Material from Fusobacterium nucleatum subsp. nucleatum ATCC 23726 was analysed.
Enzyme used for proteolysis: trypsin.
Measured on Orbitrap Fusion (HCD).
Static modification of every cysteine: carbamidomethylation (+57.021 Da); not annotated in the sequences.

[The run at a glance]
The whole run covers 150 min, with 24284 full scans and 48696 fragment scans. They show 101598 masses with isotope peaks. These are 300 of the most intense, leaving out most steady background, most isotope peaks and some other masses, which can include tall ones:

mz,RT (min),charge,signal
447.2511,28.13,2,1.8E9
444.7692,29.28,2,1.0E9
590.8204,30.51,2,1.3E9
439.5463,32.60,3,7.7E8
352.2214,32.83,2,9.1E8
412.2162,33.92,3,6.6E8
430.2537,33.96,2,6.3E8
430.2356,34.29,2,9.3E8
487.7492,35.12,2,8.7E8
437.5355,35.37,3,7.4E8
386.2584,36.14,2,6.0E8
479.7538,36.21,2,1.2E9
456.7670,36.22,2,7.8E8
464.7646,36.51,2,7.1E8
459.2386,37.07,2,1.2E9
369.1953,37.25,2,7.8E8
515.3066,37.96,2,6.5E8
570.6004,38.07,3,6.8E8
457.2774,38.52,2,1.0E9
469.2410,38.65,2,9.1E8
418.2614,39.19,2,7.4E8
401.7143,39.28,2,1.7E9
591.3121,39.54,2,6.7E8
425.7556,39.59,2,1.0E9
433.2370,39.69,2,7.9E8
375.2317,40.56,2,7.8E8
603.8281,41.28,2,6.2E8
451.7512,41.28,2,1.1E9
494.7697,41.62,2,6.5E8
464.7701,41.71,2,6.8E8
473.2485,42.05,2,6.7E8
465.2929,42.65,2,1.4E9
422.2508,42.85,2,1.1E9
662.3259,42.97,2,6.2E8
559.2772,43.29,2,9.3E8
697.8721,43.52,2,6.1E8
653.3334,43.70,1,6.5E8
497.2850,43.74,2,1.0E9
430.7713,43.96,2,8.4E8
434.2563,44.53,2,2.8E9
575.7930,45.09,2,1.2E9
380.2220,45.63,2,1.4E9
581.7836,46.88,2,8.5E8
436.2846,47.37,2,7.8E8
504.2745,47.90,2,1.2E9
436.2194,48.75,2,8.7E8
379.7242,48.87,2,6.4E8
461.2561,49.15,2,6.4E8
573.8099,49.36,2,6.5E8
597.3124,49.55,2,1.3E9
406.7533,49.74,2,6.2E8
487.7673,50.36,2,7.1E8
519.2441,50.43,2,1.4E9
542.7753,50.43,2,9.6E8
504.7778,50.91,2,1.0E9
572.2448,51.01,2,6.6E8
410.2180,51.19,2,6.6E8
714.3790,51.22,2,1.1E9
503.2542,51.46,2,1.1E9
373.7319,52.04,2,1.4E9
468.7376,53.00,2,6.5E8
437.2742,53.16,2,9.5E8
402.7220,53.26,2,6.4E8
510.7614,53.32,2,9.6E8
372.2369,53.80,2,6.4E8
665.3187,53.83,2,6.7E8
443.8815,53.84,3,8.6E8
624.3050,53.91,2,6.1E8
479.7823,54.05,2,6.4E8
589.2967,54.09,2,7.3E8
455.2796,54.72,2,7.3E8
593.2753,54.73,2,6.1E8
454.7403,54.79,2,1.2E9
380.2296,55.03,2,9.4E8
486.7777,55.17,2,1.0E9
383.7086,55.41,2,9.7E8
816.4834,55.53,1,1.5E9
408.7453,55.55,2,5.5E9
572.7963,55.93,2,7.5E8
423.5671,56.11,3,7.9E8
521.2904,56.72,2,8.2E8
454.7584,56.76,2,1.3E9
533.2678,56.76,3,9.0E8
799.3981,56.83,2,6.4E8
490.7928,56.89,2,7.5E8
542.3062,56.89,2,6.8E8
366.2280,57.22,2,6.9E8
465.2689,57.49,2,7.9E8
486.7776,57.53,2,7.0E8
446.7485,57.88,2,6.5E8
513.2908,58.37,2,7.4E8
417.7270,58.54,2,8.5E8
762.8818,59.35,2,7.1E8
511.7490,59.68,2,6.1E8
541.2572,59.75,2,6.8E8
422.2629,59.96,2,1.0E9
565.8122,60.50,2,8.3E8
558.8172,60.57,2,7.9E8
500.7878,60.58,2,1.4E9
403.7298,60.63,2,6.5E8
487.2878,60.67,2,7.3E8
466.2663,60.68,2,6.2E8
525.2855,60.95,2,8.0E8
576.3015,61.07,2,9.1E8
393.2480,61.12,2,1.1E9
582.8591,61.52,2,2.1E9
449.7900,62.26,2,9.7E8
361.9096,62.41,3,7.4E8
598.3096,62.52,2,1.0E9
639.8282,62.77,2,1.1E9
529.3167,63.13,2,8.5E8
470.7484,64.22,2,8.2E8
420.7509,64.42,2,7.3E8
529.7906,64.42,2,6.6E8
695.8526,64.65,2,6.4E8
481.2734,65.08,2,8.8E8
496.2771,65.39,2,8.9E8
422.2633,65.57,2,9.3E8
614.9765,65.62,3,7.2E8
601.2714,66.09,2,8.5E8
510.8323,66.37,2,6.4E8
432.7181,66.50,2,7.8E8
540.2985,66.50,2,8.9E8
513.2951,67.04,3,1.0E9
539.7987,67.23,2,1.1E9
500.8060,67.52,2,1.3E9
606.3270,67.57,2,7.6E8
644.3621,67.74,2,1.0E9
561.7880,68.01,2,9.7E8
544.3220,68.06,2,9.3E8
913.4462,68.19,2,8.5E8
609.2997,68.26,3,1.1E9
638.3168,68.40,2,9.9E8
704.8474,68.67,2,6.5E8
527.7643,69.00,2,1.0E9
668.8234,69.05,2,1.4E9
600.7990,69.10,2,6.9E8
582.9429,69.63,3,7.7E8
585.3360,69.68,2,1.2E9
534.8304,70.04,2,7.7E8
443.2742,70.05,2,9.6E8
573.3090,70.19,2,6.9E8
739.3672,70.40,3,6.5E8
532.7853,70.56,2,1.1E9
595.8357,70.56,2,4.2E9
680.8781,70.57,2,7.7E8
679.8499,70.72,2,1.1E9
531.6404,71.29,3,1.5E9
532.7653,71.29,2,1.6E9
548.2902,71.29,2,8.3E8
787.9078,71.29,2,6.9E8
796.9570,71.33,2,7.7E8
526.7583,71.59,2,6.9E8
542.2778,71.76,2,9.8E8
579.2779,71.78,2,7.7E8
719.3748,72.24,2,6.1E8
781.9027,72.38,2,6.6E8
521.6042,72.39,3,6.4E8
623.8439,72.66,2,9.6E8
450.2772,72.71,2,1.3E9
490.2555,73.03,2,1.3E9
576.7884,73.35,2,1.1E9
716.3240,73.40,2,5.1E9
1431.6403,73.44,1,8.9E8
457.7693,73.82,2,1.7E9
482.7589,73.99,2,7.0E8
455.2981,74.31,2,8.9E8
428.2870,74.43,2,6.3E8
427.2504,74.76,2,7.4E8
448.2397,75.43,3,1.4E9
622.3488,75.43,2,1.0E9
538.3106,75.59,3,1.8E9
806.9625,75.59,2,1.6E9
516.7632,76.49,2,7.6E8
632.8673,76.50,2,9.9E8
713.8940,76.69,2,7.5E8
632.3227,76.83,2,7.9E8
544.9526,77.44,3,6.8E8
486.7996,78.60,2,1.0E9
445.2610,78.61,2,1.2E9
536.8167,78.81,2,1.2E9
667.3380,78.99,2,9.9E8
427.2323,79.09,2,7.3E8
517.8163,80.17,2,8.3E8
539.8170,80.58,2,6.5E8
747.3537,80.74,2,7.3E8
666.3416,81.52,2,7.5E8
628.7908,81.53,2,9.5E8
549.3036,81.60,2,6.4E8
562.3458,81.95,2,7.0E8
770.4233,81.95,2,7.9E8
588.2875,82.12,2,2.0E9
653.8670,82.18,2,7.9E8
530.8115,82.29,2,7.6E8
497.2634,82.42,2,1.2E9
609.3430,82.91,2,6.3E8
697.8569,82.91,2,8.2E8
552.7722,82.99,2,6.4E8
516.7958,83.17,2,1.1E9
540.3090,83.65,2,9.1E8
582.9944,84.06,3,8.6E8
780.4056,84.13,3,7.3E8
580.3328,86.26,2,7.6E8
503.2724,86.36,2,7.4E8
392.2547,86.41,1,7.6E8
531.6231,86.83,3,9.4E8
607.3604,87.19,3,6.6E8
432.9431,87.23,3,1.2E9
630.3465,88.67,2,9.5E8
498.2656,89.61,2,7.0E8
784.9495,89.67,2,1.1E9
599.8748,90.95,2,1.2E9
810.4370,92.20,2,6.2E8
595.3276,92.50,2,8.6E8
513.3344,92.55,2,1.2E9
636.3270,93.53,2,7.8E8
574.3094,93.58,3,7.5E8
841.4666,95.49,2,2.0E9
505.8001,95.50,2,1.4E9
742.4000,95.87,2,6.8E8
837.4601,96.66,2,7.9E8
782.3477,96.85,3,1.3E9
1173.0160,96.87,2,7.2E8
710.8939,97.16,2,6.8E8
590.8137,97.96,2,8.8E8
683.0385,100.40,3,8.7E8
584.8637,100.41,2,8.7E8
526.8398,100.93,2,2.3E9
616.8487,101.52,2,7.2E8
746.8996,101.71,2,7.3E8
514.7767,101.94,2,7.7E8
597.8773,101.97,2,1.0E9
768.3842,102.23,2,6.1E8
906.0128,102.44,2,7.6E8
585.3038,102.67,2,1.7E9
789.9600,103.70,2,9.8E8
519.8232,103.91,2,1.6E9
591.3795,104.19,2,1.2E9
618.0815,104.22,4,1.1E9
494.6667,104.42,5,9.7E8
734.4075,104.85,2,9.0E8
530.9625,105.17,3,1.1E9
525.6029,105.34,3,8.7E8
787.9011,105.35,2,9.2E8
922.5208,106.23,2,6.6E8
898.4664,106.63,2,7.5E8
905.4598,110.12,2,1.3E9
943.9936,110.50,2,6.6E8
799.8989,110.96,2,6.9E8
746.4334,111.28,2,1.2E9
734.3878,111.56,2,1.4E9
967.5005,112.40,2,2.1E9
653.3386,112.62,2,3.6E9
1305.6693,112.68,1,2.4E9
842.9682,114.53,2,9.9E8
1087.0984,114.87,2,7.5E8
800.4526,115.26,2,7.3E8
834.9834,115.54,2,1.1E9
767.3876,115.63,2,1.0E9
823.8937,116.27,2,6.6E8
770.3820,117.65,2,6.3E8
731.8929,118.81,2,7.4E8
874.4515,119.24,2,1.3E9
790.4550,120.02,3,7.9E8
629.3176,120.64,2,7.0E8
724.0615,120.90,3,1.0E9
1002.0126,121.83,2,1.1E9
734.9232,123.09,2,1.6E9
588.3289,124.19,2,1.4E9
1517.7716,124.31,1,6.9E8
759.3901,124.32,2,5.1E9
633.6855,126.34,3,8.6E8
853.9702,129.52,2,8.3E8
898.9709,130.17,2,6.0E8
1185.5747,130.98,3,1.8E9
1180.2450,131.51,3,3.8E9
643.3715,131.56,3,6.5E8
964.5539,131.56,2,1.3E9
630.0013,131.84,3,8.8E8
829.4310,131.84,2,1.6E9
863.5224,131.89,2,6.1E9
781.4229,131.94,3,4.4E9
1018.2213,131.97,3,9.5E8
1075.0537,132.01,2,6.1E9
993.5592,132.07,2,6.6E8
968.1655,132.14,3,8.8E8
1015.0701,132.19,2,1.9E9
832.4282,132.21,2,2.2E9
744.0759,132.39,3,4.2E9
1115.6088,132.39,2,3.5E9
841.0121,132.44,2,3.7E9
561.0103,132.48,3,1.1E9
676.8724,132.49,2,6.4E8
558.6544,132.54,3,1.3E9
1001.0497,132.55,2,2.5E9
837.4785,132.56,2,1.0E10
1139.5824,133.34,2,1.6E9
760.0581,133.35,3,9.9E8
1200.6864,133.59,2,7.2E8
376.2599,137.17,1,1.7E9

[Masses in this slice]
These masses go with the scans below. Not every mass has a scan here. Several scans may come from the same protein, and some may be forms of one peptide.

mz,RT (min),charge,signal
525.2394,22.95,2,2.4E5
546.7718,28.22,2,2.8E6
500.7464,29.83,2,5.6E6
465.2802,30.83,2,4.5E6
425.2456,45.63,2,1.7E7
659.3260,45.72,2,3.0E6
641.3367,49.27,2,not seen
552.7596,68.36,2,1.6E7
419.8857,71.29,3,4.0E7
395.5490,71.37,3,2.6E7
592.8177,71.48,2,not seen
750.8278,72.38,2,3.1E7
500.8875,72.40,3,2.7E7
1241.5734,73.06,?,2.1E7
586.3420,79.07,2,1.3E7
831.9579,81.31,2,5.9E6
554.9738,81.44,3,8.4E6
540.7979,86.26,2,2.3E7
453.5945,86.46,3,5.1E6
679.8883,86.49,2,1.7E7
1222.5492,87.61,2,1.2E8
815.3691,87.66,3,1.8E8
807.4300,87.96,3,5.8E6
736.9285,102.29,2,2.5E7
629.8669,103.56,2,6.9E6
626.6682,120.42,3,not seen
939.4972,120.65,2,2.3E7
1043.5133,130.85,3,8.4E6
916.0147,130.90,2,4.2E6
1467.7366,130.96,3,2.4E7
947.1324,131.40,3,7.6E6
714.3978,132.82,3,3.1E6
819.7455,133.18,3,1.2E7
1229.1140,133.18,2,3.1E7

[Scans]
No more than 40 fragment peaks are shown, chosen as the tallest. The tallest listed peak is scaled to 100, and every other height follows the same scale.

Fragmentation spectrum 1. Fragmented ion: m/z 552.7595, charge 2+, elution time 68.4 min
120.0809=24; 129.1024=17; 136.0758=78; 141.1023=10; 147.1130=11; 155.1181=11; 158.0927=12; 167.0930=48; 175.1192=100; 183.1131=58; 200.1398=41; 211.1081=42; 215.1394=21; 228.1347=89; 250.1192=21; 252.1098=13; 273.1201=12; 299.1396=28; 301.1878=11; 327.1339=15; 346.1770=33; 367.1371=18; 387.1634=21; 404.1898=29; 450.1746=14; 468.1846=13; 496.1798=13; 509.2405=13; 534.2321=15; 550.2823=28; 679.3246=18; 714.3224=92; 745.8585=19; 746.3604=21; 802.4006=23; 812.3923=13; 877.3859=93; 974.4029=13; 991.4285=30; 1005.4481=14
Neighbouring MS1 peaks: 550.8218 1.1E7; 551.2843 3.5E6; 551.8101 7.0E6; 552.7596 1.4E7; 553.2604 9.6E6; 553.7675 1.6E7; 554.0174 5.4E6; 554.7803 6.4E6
Peptide call: LNYYFNDR - secure
Peak annotations: {"imm F": 120.0809, "imm Y": 136.0758, "y(1)-NH3": 158.0927, "y(1)": 175.1192, "a(2)": 200.1398, "b(2)-NH3": 211.1081, "b(2)": 228.1347, "y(2)-NH3": 273.1201, "internal YY-CO": 299.1396, "internal YY": 327.1339, "y(3)-NH3": 387.1634, "y(3)": 404.1898, "y(4)-NH3": 534.2321, "y(5)": 714.3224, "y(6)": 877.3859, "y(7)-NH3": 974.4029, "y(7)": 991.4285}

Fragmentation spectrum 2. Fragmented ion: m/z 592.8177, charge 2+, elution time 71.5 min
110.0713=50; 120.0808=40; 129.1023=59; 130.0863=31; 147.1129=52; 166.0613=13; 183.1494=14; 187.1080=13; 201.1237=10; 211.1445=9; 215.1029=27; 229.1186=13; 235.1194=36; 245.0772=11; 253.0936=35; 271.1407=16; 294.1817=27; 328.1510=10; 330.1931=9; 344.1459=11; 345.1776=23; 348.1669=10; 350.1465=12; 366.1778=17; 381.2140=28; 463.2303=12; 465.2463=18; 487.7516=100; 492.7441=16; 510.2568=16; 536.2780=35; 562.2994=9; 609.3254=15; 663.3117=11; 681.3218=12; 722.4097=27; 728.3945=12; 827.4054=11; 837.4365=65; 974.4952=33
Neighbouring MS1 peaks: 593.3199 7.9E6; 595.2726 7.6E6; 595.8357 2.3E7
Peptide call: LPHDLVESFK - secure
Peak annotations: {"imm H": 110.0713, "imm F": 120.0808, "y(1)-H2O": 129.1023, "y(1)-NH3": 130.0863, "y(1)": 147.1129, "a(2)": 183.1494, "internal DL-CO": 201.1237, "b(2)": 211.1445, "internal DL": 229.1186, "internal PH": 235.1194, "internal HD": 253.0936, "y(2)": 294.1817, "b(3)-H2O": 330.1931, "internal PHD": 350.1465, "internal HDL": 366.1778, "y(3)": 381.2140, "b(4)": 463.2303, "internal HDLV": 465.2463, "y(8)²⁺": 487.7516, "y(4)": 510.2568, "y(9)²⁺": 536.2780, "internal PHDLV": 562.2994, "y(5)": 609.3254, "y(6)": 722.4097, "y(7)": 837.4365, "y(8)": 974.4952}

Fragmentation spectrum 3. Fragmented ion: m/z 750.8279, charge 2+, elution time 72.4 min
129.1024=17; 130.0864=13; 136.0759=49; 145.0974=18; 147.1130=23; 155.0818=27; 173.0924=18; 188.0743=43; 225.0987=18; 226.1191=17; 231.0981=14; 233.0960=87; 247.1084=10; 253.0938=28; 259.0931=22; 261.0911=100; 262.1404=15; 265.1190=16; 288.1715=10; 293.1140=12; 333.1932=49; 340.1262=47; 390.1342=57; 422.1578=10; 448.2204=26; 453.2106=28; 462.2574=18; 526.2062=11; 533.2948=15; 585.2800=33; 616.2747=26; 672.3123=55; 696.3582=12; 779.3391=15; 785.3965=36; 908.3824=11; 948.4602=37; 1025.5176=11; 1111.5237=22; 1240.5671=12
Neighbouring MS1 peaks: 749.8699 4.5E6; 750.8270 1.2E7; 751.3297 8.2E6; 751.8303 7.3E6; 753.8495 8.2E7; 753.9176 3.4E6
Peptide call: MEEYYLSHDWK - secure
Peak annotations: {"y(1)-H2O": 129.1024, "y(1)-NH3": 130.0864, "imm Y": 136.0759, "y(1)": 147.1130, "internal SH": 225.0987, "internal EE-CO": 231.0981, "a(2)": 233.0960, "internal HD": 253.0938, "internal EE": 259.0931, "b(2)": 261.0911, "internal EY-CO": 265.1190, "internal EY": 293.1140, "y(2)": 333.1932, "internal SHD": 340.1262, "b(3)": 390.1342, "internal EEY": 422.1578, "y(3)": 448.2204, "internal LSHD": 453.2106, "internal SHDW": 526.2062, "y(4)": 585.2800, "y(5)": 672.3123, "y(6)": 785.3965, "y(7)": 948.4602, "y(8)": 1111.5237, "y(9)": 1240.5671}

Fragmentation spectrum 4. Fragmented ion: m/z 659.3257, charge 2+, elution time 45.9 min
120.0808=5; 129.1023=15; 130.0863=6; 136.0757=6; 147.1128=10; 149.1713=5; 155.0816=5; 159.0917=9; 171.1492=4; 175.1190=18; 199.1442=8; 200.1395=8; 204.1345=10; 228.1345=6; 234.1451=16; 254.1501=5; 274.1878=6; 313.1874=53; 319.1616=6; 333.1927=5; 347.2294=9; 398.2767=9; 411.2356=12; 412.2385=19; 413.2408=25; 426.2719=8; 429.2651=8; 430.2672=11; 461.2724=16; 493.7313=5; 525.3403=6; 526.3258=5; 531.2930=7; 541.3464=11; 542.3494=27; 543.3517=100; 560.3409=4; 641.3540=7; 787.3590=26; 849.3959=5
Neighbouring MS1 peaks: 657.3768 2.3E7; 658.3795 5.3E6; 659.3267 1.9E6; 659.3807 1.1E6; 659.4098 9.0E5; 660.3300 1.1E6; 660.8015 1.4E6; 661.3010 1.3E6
Peptide call: RLEESGDPTWK - probable
Peak annotations: {"y(1)-H2O": 129.1023, "y(1)-NH3": 130.0863, "y(1)": 147.1128, "imm W": 159.0917, "y(2)": 333.1927, "y(4)": 531.2930, "b(7)": 787.3590}

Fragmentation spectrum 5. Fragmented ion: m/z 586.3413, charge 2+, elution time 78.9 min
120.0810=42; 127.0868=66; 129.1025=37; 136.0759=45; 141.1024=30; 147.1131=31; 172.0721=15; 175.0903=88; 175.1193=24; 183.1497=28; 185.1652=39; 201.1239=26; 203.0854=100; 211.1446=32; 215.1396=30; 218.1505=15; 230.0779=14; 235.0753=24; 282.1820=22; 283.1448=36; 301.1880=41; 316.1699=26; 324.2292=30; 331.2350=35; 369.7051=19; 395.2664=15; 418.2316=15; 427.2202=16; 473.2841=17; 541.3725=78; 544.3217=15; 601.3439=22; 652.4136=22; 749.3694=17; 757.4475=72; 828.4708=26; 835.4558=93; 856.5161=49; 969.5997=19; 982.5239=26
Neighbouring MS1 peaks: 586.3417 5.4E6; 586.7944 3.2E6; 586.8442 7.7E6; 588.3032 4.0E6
Peptide call: AMIVSEPILAK - secure
Peak annotations: {"y(1)-H2O": 129.1025, "y(1)": 147.1131, "a(2)": 175.0903, "internal PI-CO": 183.1497, "y(2)-NH3": 201.1239, "b(2)": 203.0854, "internal PI": 211.1446, "y(2)": 218.1505, "b(3)": 316.1699, "internal PIL": 324.2292, "y(3)": 331.2350, "internal PILA": 395.2664, "internal SEPI": 427.2202, "y(5)": 541.3725, "y(7)": 757.4475, "y(8)": 856.5161, "y(9)": 969.5997}

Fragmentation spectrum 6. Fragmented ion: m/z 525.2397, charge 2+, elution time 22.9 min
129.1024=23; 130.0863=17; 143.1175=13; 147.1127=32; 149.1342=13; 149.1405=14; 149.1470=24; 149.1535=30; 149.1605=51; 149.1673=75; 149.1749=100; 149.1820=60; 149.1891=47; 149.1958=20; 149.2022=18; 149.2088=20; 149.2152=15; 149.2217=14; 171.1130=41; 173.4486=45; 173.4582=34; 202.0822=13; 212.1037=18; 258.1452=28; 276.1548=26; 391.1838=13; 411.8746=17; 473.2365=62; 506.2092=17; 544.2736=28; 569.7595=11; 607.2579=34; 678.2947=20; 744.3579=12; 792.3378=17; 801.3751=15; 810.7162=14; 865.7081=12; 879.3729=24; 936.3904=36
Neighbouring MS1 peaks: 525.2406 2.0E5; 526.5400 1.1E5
Peptide call: LGSNATDDEK - secure
Peak annotations: {"y(1)-H2O": 129.1024, "y(1)-NH3": 130.0863, "a(2)": 143.1175, "y(1)": 147.1127, "b(2)": 171.1130, "b(3)": 258.1452, "y(2)": 276.1548, "y(3)": 391.1838, "y(4)": 506.2092, "b(6)": 544.2736, "y(5)": 607.2579, "y(6)": 678.2947, "y(7)": 792.3378, "y(8)": 879.3729, "y(9)": 936.3904}

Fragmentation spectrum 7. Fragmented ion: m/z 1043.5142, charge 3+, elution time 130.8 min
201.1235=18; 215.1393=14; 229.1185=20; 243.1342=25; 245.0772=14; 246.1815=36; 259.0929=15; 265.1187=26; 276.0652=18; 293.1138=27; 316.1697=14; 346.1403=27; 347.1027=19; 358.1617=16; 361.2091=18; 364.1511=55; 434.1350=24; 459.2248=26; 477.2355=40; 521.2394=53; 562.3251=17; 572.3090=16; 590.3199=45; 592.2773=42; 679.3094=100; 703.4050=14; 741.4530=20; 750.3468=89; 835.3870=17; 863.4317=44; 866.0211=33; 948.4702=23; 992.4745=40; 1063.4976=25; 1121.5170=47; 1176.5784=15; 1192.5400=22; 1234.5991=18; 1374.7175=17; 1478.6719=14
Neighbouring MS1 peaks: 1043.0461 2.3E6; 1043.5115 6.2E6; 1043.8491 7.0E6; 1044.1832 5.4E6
Peptide call: EYALLIGIDKEEYLDELEELASACDVK - secure
Peak annotations: {"internal ID-CO": 201.1235, "internal EL-CO": 215.1393, "internal ID": 229.1185, "internal EL": 243.1342, "internal DE": 245.0772, "y(2)": 246.1815, "internal EE": 259.0929, "a(2)": 265.1187, "internal CD": 276.0652, "b(2)": 293.1138, "b(3)-H2O": 346.1403, "internal ACD": 347.1027, "internal LDE": 358.1617, "y(3)": 361.2091, "b(3)": 364.1511, "internal SACD": 434.1350, "b(4)-H2O": 459.2248, "b(4)": 477.2355, "y(4)": 521.2394, "a(5)": 562.3251, "b(5)-H2O": 572.3090, "b(5)": 590.3199, "y(5)": 592.2773, "y(6)": 679.3094, "b(6)": 703.4050, "y(7)": 750.3468, "y(8)": 863.4317, "y(9)": 992.4745, "y(10)": 1121.5170, "y(11)": 1234.5991, "b(12)": 1374.7175, "y(13)": 1478.6719}

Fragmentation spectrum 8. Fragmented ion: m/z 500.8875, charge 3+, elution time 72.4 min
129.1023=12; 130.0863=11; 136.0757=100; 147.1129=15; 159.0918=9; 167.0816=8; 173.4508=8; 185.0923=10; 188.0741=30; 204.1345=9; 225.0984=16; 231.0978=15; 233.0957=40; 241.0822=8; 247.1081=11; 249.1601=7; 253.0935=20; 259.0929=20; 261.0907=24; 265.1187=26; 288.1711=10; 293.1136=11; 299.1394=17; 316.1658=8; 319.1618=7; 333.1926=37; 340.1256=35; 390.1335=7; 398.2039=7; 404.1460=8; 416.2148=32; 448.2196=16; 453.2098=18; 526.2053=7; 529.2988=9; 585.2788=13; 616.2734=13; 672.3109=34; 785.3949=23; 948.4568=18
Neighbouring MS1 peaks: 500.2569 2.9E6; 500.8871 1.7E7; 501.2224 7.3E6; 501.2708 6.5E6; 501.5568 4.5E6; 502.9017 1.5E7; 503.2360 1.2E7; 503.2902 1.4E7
Same neutral mass as scan 3, in a different charge state and at about the same time. The peaks in common include that scan's b(3), y(1), y(2), y(3), y(4), y(5), y(6) and y(7).
Peptide call: MEEYYLSHDWK - secure
Peak annotations: {"y(1)-H2O": 129.1023, "y(1)-NH3": 130.0863, "imm Y": 136.0757, "y(1)": 147.1129, "imm W": 159.0918, "internal SH": 225.0984, "internal EE-CO": 231.0978, "a(2)": 233.0957, "internal EE-H2O": 241.0822, "internal HD": 253.0935, "internal EE": 259.0929, "b(2)": 261.0907, "internal EY-CO": 265.1187, "internal EY": 293.1136, "y(2)-NH3": 316.1658, "y(2)": 333.1926, "internal SHD": 340.1256, "b(3)": 390.1335, "y(3)": 448.2196, "internal LSHD": 453.2098, "internal SHDW": 526.2053, "y(4)": 585.2788, "y(5)": 672.3109, "y(6)": 785.3949, "y(7)": 948.4568}

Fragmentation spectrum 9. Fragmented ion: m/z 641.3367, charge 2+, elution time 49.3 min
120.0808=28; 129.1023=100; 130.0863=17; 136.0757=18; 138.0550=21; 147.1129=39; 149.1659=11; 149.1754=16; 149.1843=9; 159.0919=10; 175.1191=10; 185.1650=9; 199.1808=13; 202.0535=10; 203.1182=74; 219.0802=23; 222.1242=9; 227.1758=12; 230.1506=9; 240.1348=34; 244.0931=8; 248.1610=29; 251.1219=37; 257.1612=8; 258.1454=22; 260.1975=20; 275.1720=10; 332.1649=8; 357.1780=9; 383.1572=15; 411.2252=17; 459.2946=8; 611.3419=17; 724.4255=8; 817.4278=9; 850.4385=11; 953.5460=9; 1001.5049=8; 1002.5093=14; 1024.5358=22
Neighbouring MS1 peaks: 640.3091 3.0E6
Peptide call: EKGENISLYTK - secure
Peak annotations: {"y(1)-H2O": 129.1023, "y(1)-NH3": 130.0863, "imm Y": 136.0757, "y(1)": 147.1129, "a(2)": 230.1506, "b(2)-H2O": 240.1348, "y(2)": 248.1610, "b(2)": 258.1454, "internal ENI": 357.1780, "y(3)": 411.2252, "y(5)": 611.3419, "y(6)": 724.4255, "y(9)": 1024.5358}

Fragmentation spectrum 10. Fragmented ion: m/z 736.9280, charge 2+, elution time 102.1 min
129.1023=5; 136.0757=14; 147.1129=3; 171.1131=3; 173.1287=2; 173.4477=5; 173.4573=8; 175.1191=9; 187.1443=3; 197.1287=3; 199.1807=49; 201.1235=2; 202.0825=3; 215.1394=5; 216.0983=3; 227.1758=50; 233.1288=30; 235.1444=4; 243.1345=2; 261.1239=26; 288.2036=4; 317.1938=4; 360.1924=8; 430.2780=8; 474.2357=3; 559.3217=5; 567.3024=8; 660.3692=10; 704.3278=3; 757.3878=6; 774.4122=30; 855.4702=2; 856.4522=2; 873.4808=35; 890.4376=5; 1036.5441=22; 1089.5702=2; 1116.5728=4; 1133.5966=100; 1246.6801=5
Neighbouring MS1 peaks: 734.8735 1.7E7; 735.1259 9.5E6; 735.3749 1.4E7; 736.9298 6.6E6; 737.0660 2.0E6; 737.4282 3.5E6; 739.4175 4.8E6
Peptide call: LLIPYVNTEIAAR - secure
Peak annotations: {"imm Y": 136.0757, "y(1)": 175.1191, "a(2)": 199.1807, "internal EI-CO": 215.1394, "internal NT": 216.0983, "b(2)": 227.1758, "internal PY-CO": 233.1288, "internal EI": 243.1345, "internal PY": 261.1239, "y(3)": 317.1938, "internal PYV": 360.1924, "y(4)": 430.2780, "internal PYVN": 474.2357, "y(5)": 559.3217, "y(10)²⁺": 567.3024, "y(6)": 660.3692, "internal PYVNTE": 704.3278, "y(7)-NH3": 757.3878, "y(7)": 774.4122, "y(8)-H2O": 855.4702, "y(8)-NH3": 856.4522, "y(8)": 873.4808, "y(9)": 1036.5441, "y(10)-NH3": 1116.5728, "y(10)": 1133.5966, "y(11)": 1246.6801}

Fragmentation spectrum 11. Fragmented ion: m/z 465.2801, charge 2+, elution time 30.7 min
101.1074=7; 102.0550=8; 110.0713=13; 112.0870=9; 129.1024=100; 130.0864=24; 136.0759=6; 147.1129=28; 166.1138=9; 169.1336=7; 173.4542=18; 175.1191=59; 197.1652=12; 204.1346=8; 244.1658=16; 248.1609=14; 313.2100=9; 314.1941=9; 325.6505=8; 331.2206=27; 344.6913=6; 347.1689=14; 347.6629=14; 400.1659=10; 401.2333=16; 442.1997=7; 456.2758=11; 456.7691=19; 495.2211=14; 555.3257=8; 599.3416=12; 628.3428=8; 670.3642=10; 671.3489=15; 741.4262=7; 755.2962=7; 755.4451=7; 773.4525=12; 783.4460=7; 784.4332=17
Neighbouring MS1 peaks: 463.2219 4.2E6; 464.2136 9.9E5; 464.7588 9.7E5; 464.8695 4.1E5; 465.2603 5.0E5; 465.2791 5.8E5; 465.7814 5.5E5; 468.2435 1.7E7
Peptide call: KLEIDRR - secure
Peak annotations: {"a(1)": 101.1074, "imm E": 102.0550, "imm R-NH3": 112.0870, "y(1)": 175.1191, "y(2)-H2O": 313.2100, "y(2)-NH3": 314.1941, "y(2)": 331.2206, "y(5)²⁺": 344.6913, "y(6)²⁺": 401.2333, "prec-H2O²⁺": 456.2758, "prec-NH3²⁺": 456.7691, "b(5)": 599.3416, "y(5)-H2O": 670.3642, "y(5)-NH3": 671.3489, "b(6)": 755.4451, "y(6)-H2O": 783.4460, "y(6)-NH3": 784.4332}

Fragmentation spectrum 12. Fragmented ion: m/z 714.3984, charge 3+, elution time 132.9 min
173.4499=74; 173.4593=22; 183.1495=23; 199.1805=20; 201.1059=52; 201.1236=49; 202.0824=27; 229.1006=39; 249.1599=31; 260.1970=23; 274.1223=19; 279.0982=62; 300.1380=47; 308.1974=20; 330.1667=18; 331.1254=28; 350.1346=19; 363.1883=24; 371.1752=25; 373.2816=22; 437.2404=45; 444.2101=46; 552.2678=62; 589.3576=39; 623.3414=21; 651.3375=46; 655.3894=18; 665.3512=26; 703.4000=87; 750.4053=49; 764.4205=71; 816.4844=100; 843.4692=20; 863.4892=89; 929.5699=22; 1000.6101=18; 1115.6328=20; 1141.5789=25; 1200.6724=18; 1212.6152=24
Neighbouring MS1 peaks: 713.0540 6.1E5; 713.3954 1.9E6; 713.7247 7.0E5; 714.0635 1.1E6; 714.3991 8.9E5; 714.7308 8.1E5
Peptide call: LPPLEDVVYDALINSELIK - secure
Peak annotations: {"a(2)": 183.1495, "internal NS": 202.0824, "y(2)": 260.1970, "internal YD": 279.0982, "b(3)": 308.1974, "internal SEL": 330.1667, "internal NSE": 331.1254, "internal YDA": 350.1346, "y(3)": 373.2816, "internal PPLE": 437.2404, "internal INSE": 444.2101, "internal PPLED": 552.2678, "y(5)": 589.3576, "internal PPLEDV": 651.3375, "b(6)": 665.3512, "y(6)": 703.4000, "b(7)": 764.4205, "y(7)": 816.4844, "b(8)": 863.4892, "y(8)": 929.5699, "y(9)": 1000.6101, "y(10)": 1115.6328, "b(10)": 1141.5789, "b(11)": 1212.6152}

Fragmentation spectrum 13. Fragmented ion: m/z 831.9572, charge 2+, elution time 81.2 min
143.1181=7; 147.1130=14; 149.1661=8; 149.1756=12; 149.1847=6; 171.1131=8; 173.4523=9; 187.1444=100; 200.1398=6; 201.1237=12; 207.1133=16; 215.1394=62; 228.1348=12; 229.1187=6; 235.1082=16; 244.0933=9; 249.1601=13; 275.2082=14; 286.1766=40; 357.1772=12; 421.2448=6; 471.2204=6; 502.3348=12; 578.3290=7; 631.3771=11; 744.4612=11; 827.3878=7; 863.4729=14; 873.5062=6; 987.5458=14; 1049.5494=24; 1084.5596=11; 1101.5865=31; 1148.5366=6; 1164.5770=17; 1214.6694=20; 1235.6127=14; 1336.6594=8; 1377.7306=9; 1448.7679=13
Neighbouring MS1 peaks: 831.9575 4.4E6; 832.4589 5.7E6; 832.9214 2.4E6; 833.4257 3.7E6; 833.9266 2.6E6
Peptide call: TIAYLNNELENIKK - secure
Peak annotations: {"y(1)": 147.1130, "a(2)": 187.1444, "internal AY-CO": 207.1133, "b(2)": 215.1394, "internal AY": 235.1082, "internal NE": 244.0933, "y(2)": 275.2082, "b(3)": 286.1766, "internal NEL": 357.1772, "internal LNNE": 471.2204, "y(4)": 502.3348, "y(5)": 631.3771, "y(6)": 744.4612, "y(7)": 873.5062, "y(8)": 987.5458, "y(9)-NH3": 1084.5596, "y(9)": 1101.5865, "y(10)": 1214.6694, "y(11)": 1377.7306, "y(12)": 1448.7679}
Probable co-eluting peptide: VAGTTADWFNIRGEK [z=2] - b(2) 171.1131, b(3) 228.1348, y(7) 863.4729, y(8) 1049.5494, y(9) 1164.5770, y(10) 1235.6127, y(11) 1336.6594

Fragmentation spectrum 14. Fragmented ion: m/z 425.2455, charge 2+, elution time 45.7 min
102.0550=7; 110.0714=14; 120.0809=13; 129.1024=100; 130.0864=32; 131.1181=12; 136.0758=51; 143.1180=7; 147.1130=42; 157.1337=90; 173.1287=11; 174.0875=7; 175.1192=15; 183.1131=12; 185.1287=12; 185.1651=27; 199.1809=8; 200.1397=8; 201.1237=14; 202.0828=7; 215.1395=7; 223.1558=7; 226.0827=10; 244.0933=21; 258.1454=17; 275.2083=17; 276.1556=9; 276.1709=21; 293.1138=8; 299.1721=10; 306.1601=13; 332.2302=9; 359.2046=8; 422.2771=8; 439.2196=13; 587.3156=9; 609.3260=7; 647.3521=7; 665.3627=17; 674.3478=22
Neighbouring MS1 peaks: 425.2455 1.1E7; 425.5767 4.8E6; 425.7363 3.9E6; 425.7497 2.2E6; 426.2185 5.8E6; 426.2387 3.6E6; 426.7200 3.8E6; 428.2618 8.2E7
Peptide call: IANEKFK - probable
Peak annotations: {"imm E": 102.0550, "imm F": 120.0809, "y(1)-H2O": 129.1024, "y(1)-NH3": 130.0864, "y(1)": 147.1130, "a(2)": 157.1337, "b(2)": 185.1287, "y(2)-H2O": 276.1709, "b(3)": 299.1721, "y(3)": 422.2771, "y(5)-H2O": 647.3521, "y(5)": 665.3627}

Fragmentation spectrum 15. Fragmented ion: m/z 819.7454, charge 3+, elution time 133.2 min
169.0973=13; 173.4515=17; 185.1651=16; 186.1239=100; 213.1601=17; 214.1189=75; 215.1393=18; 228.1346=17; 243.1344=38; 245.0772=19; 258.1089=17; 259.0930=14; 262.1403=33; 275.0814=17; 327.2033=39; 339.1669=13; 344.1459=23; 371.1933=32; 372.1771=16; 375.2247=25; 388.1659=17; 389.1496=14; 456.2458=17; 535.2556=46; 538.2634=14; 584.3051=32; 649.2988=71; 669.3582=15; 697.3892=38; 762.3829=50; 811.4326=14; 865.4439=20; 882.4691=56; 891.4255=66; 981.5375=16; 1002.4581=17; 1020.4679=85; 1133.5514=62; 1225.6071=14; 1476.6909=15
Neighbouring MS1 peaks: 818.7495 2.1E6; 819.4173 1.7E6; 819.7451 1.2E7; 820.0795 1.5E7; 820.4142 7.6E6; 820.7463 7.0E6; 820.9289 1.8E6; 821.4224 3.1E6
Peptide call: NVIEQINAVEDVLEELNCLDK - secure
Peak annotations: {"internal VI-CO": 185.1651, "a(2)": 186.1239, "internal VI": 213.1601, "b(2)": 214.1189, "internal IE-CO": 215.1393, "internal IN": 228.1346, "internal IE": 243.1344, "internal ED": 245.0772, "internal EQ": 258.1089, "internal EE": 259.0930, "y(2)": 262.1403, "internal NC": 275.0814, "b(3)": 327.2033, "internal VED": 344.1459, "internal IEQ": 371.1933, "internal LEE": 372.1771, "y(3)": 375.2247, "internal LNC": 388.1659, "internal CLD": 389.1496, "b(4)": 456.2458, "y(4)": 535.2556, "b(5)": 584.3051, "y(5)": 649.2988, "b(6)": 697.3892, "y(6)": 762.3829, "b(7)": 811.4326, "b(8)-NH3": 865.4439, "b(8)": 882.4691, "y(7)": 891.4255, "b(9)": 981.5375, "y(8)-H2O": 1002.4581, "y(8)": 1020.4679, "y(9)": 1133.5514, "b(11)": 1225.6071, "y(12)": 1476.6909}

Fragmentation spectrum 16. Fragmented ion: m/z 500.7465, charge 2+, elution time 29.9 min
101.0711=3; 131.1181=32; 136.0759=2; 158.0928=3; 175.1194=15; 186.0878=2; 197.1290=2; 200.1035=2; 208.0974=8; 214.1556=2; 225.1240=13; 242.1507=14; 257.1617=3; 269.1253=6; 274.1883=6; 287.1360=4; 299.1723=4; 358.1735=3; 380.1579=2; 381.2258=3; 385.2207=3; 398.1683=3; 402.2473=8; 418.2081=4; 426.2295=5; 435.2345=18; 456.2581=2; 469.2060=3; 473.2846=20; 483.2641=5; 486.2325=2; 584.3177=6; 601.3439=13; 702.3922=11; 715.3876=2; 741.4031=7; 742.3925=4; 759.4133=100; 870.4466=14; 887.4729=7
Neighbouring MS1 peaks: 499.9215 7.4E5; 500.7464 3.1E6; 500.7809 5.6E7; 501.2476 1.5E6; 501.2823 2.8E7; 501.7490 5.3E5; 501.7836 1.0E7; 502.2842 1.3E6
Peptide call: IDYNNPHK - uncertain
Peak annotations: {"imm Y": 136.0759, "y(3)": 381.2258}
Probable co-eluting peptide: LQGTQAQVR [z=2] - y(1) 175.1194, b(2) 242.1507, y(2) 274.1883, b(3) 299.1723, y(3) 402.2473, y(4) 473.2846, y(5) 601.3439, y(6) 702.3922, y(7) 759.4133, y(8) 887.4729

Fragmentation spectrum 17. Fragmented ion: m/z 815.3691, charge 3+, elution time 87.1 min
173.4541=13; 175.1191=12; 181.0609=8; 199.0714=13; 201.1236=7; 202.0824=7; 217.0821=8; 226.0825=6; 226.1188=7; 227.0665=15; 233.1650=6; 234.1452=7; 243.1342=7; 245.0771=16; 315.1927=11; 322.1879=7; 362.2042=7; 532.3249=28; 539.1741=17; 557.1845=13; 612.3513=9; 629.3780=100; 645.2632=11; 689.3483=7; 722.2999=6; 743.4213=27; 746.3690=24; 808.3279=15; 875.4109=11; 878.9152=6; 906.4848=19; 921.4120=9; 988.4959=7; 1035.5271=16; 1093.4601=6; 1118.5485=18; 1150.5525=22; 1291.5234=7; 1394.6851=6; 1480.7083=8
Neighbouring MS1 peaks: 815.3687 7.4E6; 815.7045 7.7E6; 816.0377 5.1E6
Peptide call: EDENSIEFSDKDEYNPPIFR - secure
Peak annotations: {"y(1)": 175.1191, "internal SI": 201.1236, "internal NS": 202.0824, "a(2)": 217.0821, "b(2)-H2O": 227.0665, "internal IE": 243.1342, "b(2)": 245.0771, "y(5)²⁺": 315.1927, "y(2)": 322.1879, "y(4)": 532.3249, "b(5)-H2O": 557.1845, "y(5)-NH3": 612.3513, "y(5)": 629.3780, "y(6)": 743.4213, "y(14)²⁺": 878.9152, "y(7)": 906.4848, "y(8)": 1035.5271, "y(9)": 1150.5525, "y(12)": 1480.7083}

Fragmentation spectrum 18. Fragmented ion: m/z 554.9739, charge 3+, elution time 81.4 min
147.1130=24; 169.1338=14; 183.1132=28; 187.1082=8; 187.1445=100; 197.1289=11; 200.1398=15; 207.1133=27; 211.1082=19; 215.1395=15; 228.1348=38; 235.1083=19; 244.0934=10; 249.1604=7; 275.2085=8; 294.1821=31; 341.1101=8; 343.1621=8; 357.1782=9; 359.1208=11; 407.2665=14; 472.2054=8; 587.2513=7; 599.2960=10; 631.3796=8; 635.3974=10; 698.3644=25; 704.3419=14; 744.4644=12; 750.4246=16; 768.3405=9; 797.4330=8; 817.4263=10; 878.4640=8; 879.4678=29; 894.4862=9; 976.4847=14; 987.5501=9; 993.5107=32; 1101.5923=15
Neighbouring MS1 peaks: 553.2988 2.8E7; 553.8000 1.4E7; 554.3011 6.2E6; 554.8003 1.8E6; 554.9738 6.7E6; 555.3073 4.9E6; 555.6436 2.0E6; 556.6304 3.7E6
Same neutral mass as scan 13, in a different charge state and at about the same time. Recurring here: that scan's b(2), y(1), y(2), y(5), y(6), y(8) and y(9).
Peptide call: TIAYLNNELENIKK - secure
Peak annotations: {"y(1)": 147.1130, "a(2)": 187.1445, "b(2)-H2O": 197.1289, "b(2)": 215.1395, "y(2)": 275.2085, "internal NEL": 357.1782, "y(5)": 631.3796, "y(6)": 744.4644, "y(8)": 987.5501, "y(9)": 1101.5923}

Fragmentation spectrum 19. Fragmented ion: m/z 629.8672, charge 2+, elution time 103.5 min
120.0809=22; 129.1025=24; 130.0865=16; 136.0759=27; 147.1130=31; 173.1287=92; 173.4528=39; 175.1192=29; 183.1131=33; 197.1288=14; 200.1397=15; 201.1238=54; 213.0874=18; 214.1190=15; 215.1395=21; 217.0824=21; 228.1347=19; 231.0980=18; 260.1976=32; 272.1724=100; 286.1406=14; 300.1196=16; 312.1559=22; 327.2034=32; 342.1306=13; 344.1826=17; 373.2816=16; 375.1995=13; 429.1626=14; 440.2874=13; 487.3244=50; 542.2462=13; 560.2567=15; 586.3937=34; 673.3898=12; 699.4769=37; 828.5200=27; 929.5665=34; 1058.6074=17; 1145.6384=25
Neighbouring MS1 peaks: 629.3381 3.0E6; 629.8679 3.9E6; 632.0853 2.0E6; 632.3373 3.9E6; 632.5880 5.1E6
Peptide call: LSETELVNILK - secure
Peak annotations: {"y(1)-H2O": 129.1025, "y(1)-NH3": 130.0865, "y(1)": 147.1130, "a(2)": 173.1287, "b(2)-H2O": 183.1131, "internal NI-CO": 200.1397, "b(2)": 201.1238, "internal ET-H2O": 213.0874, "internal VN": 214.1190, "internal SE": 217.0824, "internal NI": 228.1347, "internal ET": 231.0980, "y(2)": 260.1976, "b(3)-H2O": 312.1559, "internal LVN": 327.2034, "internal TEL": 344.1826, "y(3)": 373.2816, "internal LVNI": 440.2874, "y(4)": 487.3244, "b(5)-H2O": 542.2462, "b(5)": 560.2567, "y(5)": 586.3937, "y(6)": 699.4769, "y(7)": 828.5200, "y(8)": 929.5665, "y(9)": 1058.6074, "y(10)": 1145.6384}

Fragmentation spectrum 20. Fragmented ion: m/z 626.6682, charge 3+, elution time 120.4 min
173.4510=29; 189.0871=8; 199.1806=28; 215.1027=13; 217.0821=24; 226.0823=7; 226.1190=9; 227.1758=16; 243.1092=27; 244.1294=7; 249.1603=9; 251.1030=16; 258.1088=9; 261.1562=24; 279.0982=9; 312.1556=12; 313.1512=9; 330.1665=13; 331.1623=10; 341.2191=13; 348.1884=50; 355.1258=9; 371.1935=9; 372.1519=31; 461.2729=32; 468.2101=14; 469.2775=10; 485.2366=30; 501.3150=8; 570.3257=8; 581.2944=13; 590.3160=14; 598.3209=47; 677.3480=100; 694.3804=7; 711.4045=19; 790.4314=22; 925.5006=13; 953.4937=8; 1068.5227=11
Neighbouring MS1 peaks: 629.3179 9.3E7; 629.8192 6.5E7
Peptide call: IINQEIVDYISEISNK - secure
Peak annotations: {"internal SE-CO": 189.0871, "a(2)": 199.1806, "internal VD": 215.1027, "internal SE": 217.0821, "b(2)": 227.1758, "internal NQ": 243.1092, "y(2)-NH3": 244.1294, "internal DY-CO": 251.1030, "internal QE": 258.1088, "y(2)": 261.1562, "internal DY": 279.0982, "internal ISE-H2O": 312.1556, "internal ISE": 330.1665, "y(3)-NH3": 331.1623, "b(3)": 341.2191, "y(3)": 348.1884, "internal QEI": 371.1935, "internal NQE": 372.1519, "y(4)": 461.2729, "b(4)": 469.2775, "internal INQE": 485.2366, "a(5)": 570.3257, "b(5)-NH3": 581.2944, "y(5)": 590.3160, "b(5)": 598.3209, "y(6)": 677.3480, "b(6)-NH3": 694.3804, "b(6)": 711.4045, "y(7)": 790.4314, "b(8)": 925.5006, "y(8)": 953.4937, "y(9)": 1068.5227}

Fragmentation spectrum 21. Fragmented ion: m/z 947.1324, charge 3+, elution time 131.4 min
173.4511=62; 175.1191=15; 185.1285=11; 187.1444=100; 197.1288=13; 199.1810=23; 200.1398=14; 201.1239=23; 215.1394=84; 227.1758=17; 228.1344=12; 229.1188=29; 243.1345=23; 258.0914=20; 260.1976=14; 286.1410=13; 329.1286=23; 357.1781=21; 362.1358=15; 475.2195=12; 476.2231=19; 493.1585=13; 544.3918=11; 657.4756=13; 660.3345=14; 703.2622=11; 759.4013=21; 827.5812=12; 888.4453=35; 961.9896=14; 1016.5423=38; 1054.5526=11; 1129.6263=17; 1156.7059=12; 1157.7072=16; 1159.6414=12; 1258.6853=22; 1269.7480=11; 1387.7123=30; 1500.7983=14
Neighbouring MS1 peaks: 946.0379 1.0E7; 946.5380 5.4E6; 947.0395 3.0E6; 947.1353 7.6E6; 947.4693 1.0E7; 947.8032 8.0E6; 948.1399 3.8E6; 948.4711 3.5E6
Peptide call: TLLENLDDFDYLEEIKEVEENLR - probable
Peak annotations: {"y(1)": 175.1191, "a(2)": 187.1444, "b(2)-H2O": 197.1288, "internal LL-CO": 199.1810, "internal NL-CO": 200.1398, "internal LD-CO": 201.1239, "b(2)": 215.1394, "internal LL": 227.1758, "internal NL": 228.1344, "internal LD": 229.1188, "internal LE": 243.1345, "internal LEN": 357.1781, "internal DDFD": 493.1585, "y(5)": 660.3345, "y(6)": 759.4013, "y(7)": 888.4453, "y(8)": 1016.5423, "y(9)": 1129.6263, "y(11)": 1387.7123, "y(12)": 1500.7983}

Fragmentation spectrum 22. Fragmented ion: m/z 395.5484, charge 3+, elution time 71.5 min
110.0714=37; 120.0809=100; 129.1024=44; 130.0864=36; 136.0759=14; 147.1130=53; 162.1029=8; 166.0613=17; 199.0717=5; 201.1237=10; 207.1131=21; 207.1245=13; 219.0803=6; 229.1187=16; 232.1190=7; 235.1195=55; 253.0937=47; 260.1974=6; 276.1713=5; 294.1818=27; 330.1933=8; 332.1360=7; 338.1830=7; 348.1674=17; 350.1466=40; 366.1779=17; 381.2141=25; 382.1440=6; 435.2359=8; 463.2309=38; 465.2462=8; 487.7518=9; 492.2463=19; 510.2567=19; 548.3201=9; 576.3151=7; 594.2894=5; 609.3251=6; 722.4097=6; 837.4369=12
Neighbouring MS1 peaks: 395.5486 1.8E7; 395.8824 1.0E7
The same neutral mass as scan 2, at another charge and at about the same time. Shared peaks include scan 2's y(1), y(2), y(3), y(4), y(5), y(6), y(7) and y(8)²⁺.
Peptide call: LPHDLVESFK - secure
Peak annotations: {"imm H": 110.0714, "imm F": 120.0809, "y(1)-H2O": 129.1024, "y(1)-NH3": 130.0864, "y(1)": 147.1130, "internal DL-CO": 201.1237, "internal PH-CO": 207.1245, "internal DL": 229.1187, "b(4)²⁺": 232.1190, "internal PH": 235.1195, "internal HD": 253.0937, "y(2)-H2O": 276.1713, "y(2)": 294.1818, "b(3)-H2O": 330.1933, "internal PHD": 350.1466, "internal HDL": 366.1779, "y(3)": 381.2141, "a(4)": 435.2359, "b(4)": 463.2309, "internal HDLV": 465.2462, "y(8)²⁺": 487.7518, "y(4)-H2O": 492.2463, "y(4)": 510.2567, "a(5)": 548.3201, "b(5)": 576.3151, "y(5)": 609.3251, "y(6)": 722.4097, "y(7)": 837.4369}

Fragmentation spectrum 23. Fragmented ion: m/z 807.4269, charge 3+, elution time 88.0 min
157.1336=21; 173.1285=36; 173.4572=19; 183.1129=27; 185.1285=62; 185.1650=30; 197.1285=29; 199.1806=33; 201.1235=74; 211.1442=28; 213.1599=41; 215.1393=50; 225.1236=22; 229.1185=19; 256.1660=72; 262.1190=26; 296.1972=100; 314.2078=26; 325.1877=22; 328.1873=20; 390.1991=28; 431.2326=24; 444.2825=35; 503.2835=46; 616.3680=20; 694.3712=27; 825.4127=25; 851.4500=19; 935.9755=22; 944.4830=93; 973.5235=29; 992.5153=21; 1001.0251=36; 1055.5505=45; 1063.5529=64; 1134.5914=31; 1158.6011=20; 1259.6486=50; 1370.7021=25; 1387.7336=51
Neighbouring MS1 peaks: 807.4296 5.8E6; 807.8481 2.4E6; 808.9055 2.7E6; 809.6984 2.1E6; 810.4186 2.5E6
Peptide call: unknown

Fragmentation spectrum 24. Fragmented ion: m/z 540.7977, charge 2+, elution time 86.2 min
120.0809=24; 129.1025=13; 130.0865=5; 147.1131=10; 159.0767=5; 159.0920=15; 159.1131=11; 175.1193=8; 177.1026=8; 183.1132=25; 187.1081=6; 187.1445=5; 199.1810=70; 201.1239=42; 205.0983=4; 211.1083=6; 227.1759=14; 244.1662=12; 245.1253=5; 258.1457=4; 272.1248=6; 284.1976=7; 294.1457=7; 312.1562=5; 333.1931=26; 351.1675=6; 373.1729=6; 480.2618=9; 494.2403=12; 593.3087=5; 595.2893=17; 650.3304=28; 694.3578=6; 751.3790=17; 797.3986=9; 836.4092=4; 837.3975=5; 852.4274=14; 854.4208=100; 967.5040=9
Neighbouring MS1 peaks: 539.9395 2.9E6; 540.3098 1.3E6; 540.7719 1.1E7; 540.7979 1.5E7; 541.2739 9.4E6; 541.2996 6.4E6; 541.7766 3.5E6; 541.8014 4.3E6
Peptide call: LIGFGVTMSR - secure
Peak annotations: {"imm F": 120.0809, "y(1)": 175.1193, "internal GF-CO": 177.1026, "internal VT-H2O": 183.1132, "a(2)": 199.1810, "internal VT": 201.1239, "internal GF": 205.0983, "b(2)": 227.1759, "y(2)-NH3": 245.1253, "internal GVT": 258.1457, "b(3)": 284.1976, "y(4)": 494.2403, "y(5)": 593.3087, "y(6)": 650.3304, "y(7)": 797.3986, "y(8)-H2O": 836.4092, "y(8)-NH3": 837.3975, "y(8)": 854.4208, "y(9)": 967.5040}

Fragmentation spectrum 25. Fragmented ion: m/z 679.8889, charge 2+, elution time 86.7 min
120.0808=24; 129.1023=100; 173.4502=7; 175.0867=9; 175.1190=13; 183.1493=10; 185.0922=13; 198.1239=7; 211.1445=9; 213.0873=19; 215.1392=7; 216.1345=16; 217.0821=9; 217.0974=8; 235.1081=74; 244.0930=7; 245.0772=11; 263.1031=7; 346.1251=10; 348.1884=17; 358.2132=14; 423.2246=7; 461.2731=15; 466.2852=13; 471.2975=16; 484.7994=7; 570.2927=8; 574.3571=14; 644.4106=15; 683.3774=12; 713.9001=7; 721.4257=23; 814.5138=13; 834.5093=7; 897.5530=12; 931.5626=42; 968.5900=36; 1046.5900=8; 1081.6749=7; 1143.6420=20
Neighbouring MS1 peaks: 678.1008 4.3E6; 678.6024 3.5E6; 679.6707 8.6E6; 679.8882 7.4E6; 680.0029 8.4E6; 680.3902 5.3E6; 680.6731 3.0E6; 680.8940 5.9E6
Peptide call: SKPDPLFLIGSGK - secure
Peak annotations: {"imm F": 120.0808, "y(1)-H2O": 129.1023, "b(2)-H2O": 198.1239, "b(2)": 216.1345, "y(4)": 348.1884, "internal PLF": 358.2132, "internal PDPL": 423.2246, "y(5)": 461.2731, "y(9)²⁺": 466.2852, "internal PLFL": 471.2975, "internal PDPLF": 570.2927, "y(6)": 574.3571, "internal PDPLFL": 683.3774, "y(7)": 721.4257, "y(8)": 834.5093, "y(9)": 931.5626, "y(10)": 1046.5900, "y(11)": 1143.6420}

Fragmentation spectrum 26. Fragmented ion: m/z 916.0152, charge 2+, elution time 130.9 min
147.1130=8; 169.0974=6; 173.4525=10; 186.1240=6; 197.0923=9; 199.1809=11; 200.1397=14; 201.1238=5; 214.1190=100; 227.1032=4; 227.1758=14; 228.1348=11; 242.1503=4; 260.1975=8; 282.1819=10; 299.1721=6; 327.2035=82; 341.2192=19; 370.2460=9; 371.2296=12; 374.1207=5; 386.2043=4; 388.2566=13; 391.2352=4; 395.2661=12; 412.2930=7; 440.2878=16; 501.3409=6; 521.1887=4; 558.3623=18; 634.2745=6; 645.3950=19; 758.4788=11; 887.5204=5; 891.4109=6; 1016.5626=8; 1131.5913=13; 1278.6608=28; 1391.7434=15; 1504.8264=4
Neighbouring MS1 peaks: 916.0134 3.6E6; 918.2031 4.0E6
Peptide call: VNLLIFDEELSGLQLK - secure
Peak annotations: {"y(1)": 147.1130, "a(2)": 186.1240, "b(2)-NH3": 197.0923, "internal LL-CO": 199.1809, "internal NL-CO": 200.1397, "internal LS": 201.1238, "b(2)": 214.1190, "internal LL": 227.1758, "internal NL": 228.1348, "internal LQ": 242.1503, "y(2)": 260.1975, "internal GLQ": 299.1721, "b(3)": 327.2035, "internal NLL": 341.2192, "y(3)-H2O": 370.2460, "y(3)-NH3": 371.2296, "internal DEE": 374.1207, "internal SGLQ": 386.2043, "y(3)": 388.2566, "a(4)": 412.2930, "b(4)": 440.2878, "y(4)": 501.3409, "internal FDEE": 521.1887, "y(5)": 558.3623, "y(6)": 645.3950, "y(7)": 758.4788, "y(8)": 887.5204, "y(9)": 1016.5626, "y(10)": 1131.5913, "y(11)": 1278.6608, "y(12)": 1391.7434, "y(13)": 1504.8264}

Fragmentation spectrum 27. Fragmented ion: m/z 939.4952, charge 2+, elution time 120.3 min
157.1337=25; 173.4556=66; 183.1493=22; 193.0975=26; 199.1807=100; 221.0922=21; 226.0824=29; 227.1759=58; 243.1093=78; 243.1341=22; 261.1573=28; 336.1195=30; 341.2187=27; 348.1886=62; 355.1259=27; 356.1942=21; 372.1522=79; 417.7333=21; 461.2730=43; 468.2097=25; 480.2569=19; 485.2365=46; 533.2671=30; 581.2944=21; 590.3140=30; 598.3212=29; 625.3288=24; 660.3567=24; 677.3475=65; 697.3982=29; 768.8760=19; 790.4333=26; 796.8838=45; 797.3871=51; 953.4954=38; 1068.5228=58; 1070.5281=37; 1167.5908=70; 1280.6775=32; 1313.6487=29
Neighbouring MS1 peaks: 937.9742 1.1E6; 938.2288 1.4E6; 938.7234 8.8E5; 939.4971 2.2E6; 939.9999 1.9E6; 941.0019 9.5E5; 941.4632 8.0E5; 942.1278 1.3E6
Same neutral mass as scan 20, at another charge and at about the same time. Shared peaks include that scan's y(2), y(3), y(4), y(5), y(6), y(7), y(8) and y(9).
Peptide call: IINQEIVDYISEISNK - secure
Peak annotations: {"a(2)": 199.1807, "b(2)": 227.1759, "internal EI": 243.1341, "y(2)": 261.1573, "b(3)": 341.2187, "y(3)": 348.1886, "internal NQE": 372.1522, "y(4)": 461.2730, "internal INQE": 485.2365, "b(5)-NH3": 581.2944, "y(5)": 590.3140, "b(5)": 598.3212, "y(6)": 677.3475, "y(7)": 790.4333, "y(8)": 953.4954, "y(9)": 1068.5228, "y(10)": 1167.5908, "y(11)": 1280.6775}
Probable co-eluting peptide: QNLPLGSVGTFGIDGTFR [z=2] - b(2) 243.1093, b(3) 356.1942, y(4) 480.2569, y(10) 1070.5281, y(13) 1313.6487

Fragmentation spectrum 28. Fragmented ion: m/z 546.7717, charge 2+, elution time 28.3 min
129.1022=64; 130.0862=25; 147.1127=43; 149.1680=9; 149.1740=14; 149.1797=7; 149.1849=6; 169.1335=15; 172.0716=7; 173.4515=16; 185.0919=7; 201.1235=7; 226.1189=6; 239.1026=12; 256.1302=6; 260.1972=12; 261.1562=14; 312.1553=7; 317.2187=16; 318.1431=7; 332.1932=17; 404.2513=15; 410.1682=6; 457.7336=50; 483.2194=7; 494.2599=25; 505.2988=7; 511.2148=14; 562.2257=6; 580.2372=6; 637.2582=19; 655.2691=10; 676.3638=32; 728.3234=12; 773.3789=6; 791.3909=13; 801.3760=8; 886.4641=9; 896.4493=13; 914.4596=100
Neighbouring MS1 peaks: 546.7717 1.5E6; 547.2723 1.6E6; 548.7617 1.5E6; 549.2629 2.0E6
Peptide call: [Acetyl]-M[Oxidation]INGNTSGLK - secure
Peak annotations: {"y(1)-H2O": 129.1022, "y(1)-NH3": 130.0862, "y(1)": 147.1127, "y(2)": 260.1972, "y(3)": 317.2187, "y(4)": 404.2513, "y(5)": 505.2988, "y(7)": 676.3638, "y(8)-NH3": 773.3789, "y(9)-NH3": 886.4641}

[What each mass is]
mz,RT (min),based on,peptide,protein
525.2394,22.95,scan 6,LGSNATDDEK,Autotransporter beta-domain protein (D5REX7)
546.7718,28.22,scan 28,[Acetyl]-M[Oxidation]INGNTSGLK,hflX
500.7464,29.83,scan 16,IDYNNPHK (uncertain),"Lipoprotein (D5RAZ9), if the peptide is right"
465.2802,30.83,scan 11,KLEIDRR,hflX
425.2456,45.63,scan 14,IANEKFK,a variant or close relative of tolC2
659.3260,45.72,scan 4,RLEESGDPTWK,Autotransporter beta-domain protein (D5REX7)
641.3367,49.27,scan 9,EKGENISLYTK,tolC2
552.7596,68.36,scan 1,LNYYFNDR,rnc
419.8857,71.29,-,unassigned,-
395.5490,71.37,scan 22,LPHDLVESFK,hflX
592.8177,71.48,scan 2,LPHDLVESFK,hflX
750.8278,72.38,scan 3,MEEYYLSHDWK,Lipoprotein (D5RAZ9)
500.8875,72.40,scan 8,MEEYYLSHDWK,Lipoprotein (D5RAZ9)
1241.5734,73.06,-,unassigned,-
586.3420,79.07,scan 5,AMIVSEPILAK,rnc
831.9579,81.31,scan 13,TIAYLNNELENIKK,hflX
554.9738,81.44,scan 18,TIAYLNNELENIKK,hflX
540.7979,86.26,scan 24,LIGFGVTMSR,hflX
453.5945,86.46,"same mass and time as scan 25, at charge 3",SKPDPLFLIGSGK,hflX
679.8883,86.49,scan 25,SKPDPLFLIGSGK,hflX
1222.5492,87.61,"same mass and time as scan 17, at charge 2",EDENSIEFSDKDEYNPPIFR,Lipoprotein (D5RAZ9)
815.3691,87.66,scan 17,EDENSIEFSDKDEYNPPIFR,Lipoprotein (D5RAZ9)
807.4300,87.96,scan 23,unassigned,-
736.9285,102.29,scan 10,LLIPYVNTEIAAR,hflX
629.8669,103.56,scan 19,LSETELVNILK,Lipoprotein (D5RAZ9)
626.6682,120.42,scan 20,IINQEIVDYISEISNK,hflX
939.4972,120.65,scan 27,IINQEIVDYISEISNK,hflX
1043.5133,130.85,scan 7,EYALLIGIDKEEYLDELEELASACDVK,hflX
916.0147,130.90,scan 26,VNLLIFDEELSGLQLK,hflX
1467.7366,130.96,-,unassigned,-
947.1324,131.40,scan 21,TLLENLDDFDYLEEIKEVEENLR,hflX
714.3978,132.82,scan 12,LPPLEDVVYDALINSELIK,tolC2
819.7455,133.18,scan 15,NVIEQINAVEDVLEELNCLDK,hflX
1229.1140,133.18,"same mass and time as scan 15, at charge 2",NVIEQINAVEDVLEELNCLDK,hflX

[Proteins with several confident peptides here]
- Scans 1 and 5: 2 peptides of Ribonuclease 3 (rnc, Q8RGX3). These scans cover residues 11-18 and 78-88 of its 234 residues.
- Scans 2, 7, 10, 11, 13, 15, 18, 20, 21, 22, 24, 25, 26, 27 and 28: 12 peptides of GTPase HflX (hflX, D5RDR1). These scans cover residues 1-10, 30-45, 145-167, 177-203, 213-225, 238-253, 299-308, 322-328, 333-346, 432-441, 463-483 and 551-563 of its 600 residues.
- Scans 3, 8, 17 and 19: 3 peptides of Lipoprotein (HMPREF0397_0384, D5RAZ9). These scans cover residues 43-62, 83-93 and 140-150 of its 158 residues. Scan 16 may belong here too.
- Scans 4 and 6: 2 peptides of Autotransporter beta-domain protein (HMPREF0397_1762, D5REX7). These scans cover residues 610-619 and 633-643 of its 1501 residues.
- Scans 9, 12 and 14: 3 peptides of Outer membrane efflux protein (tolC2, D5RFV2) or of its close relatives.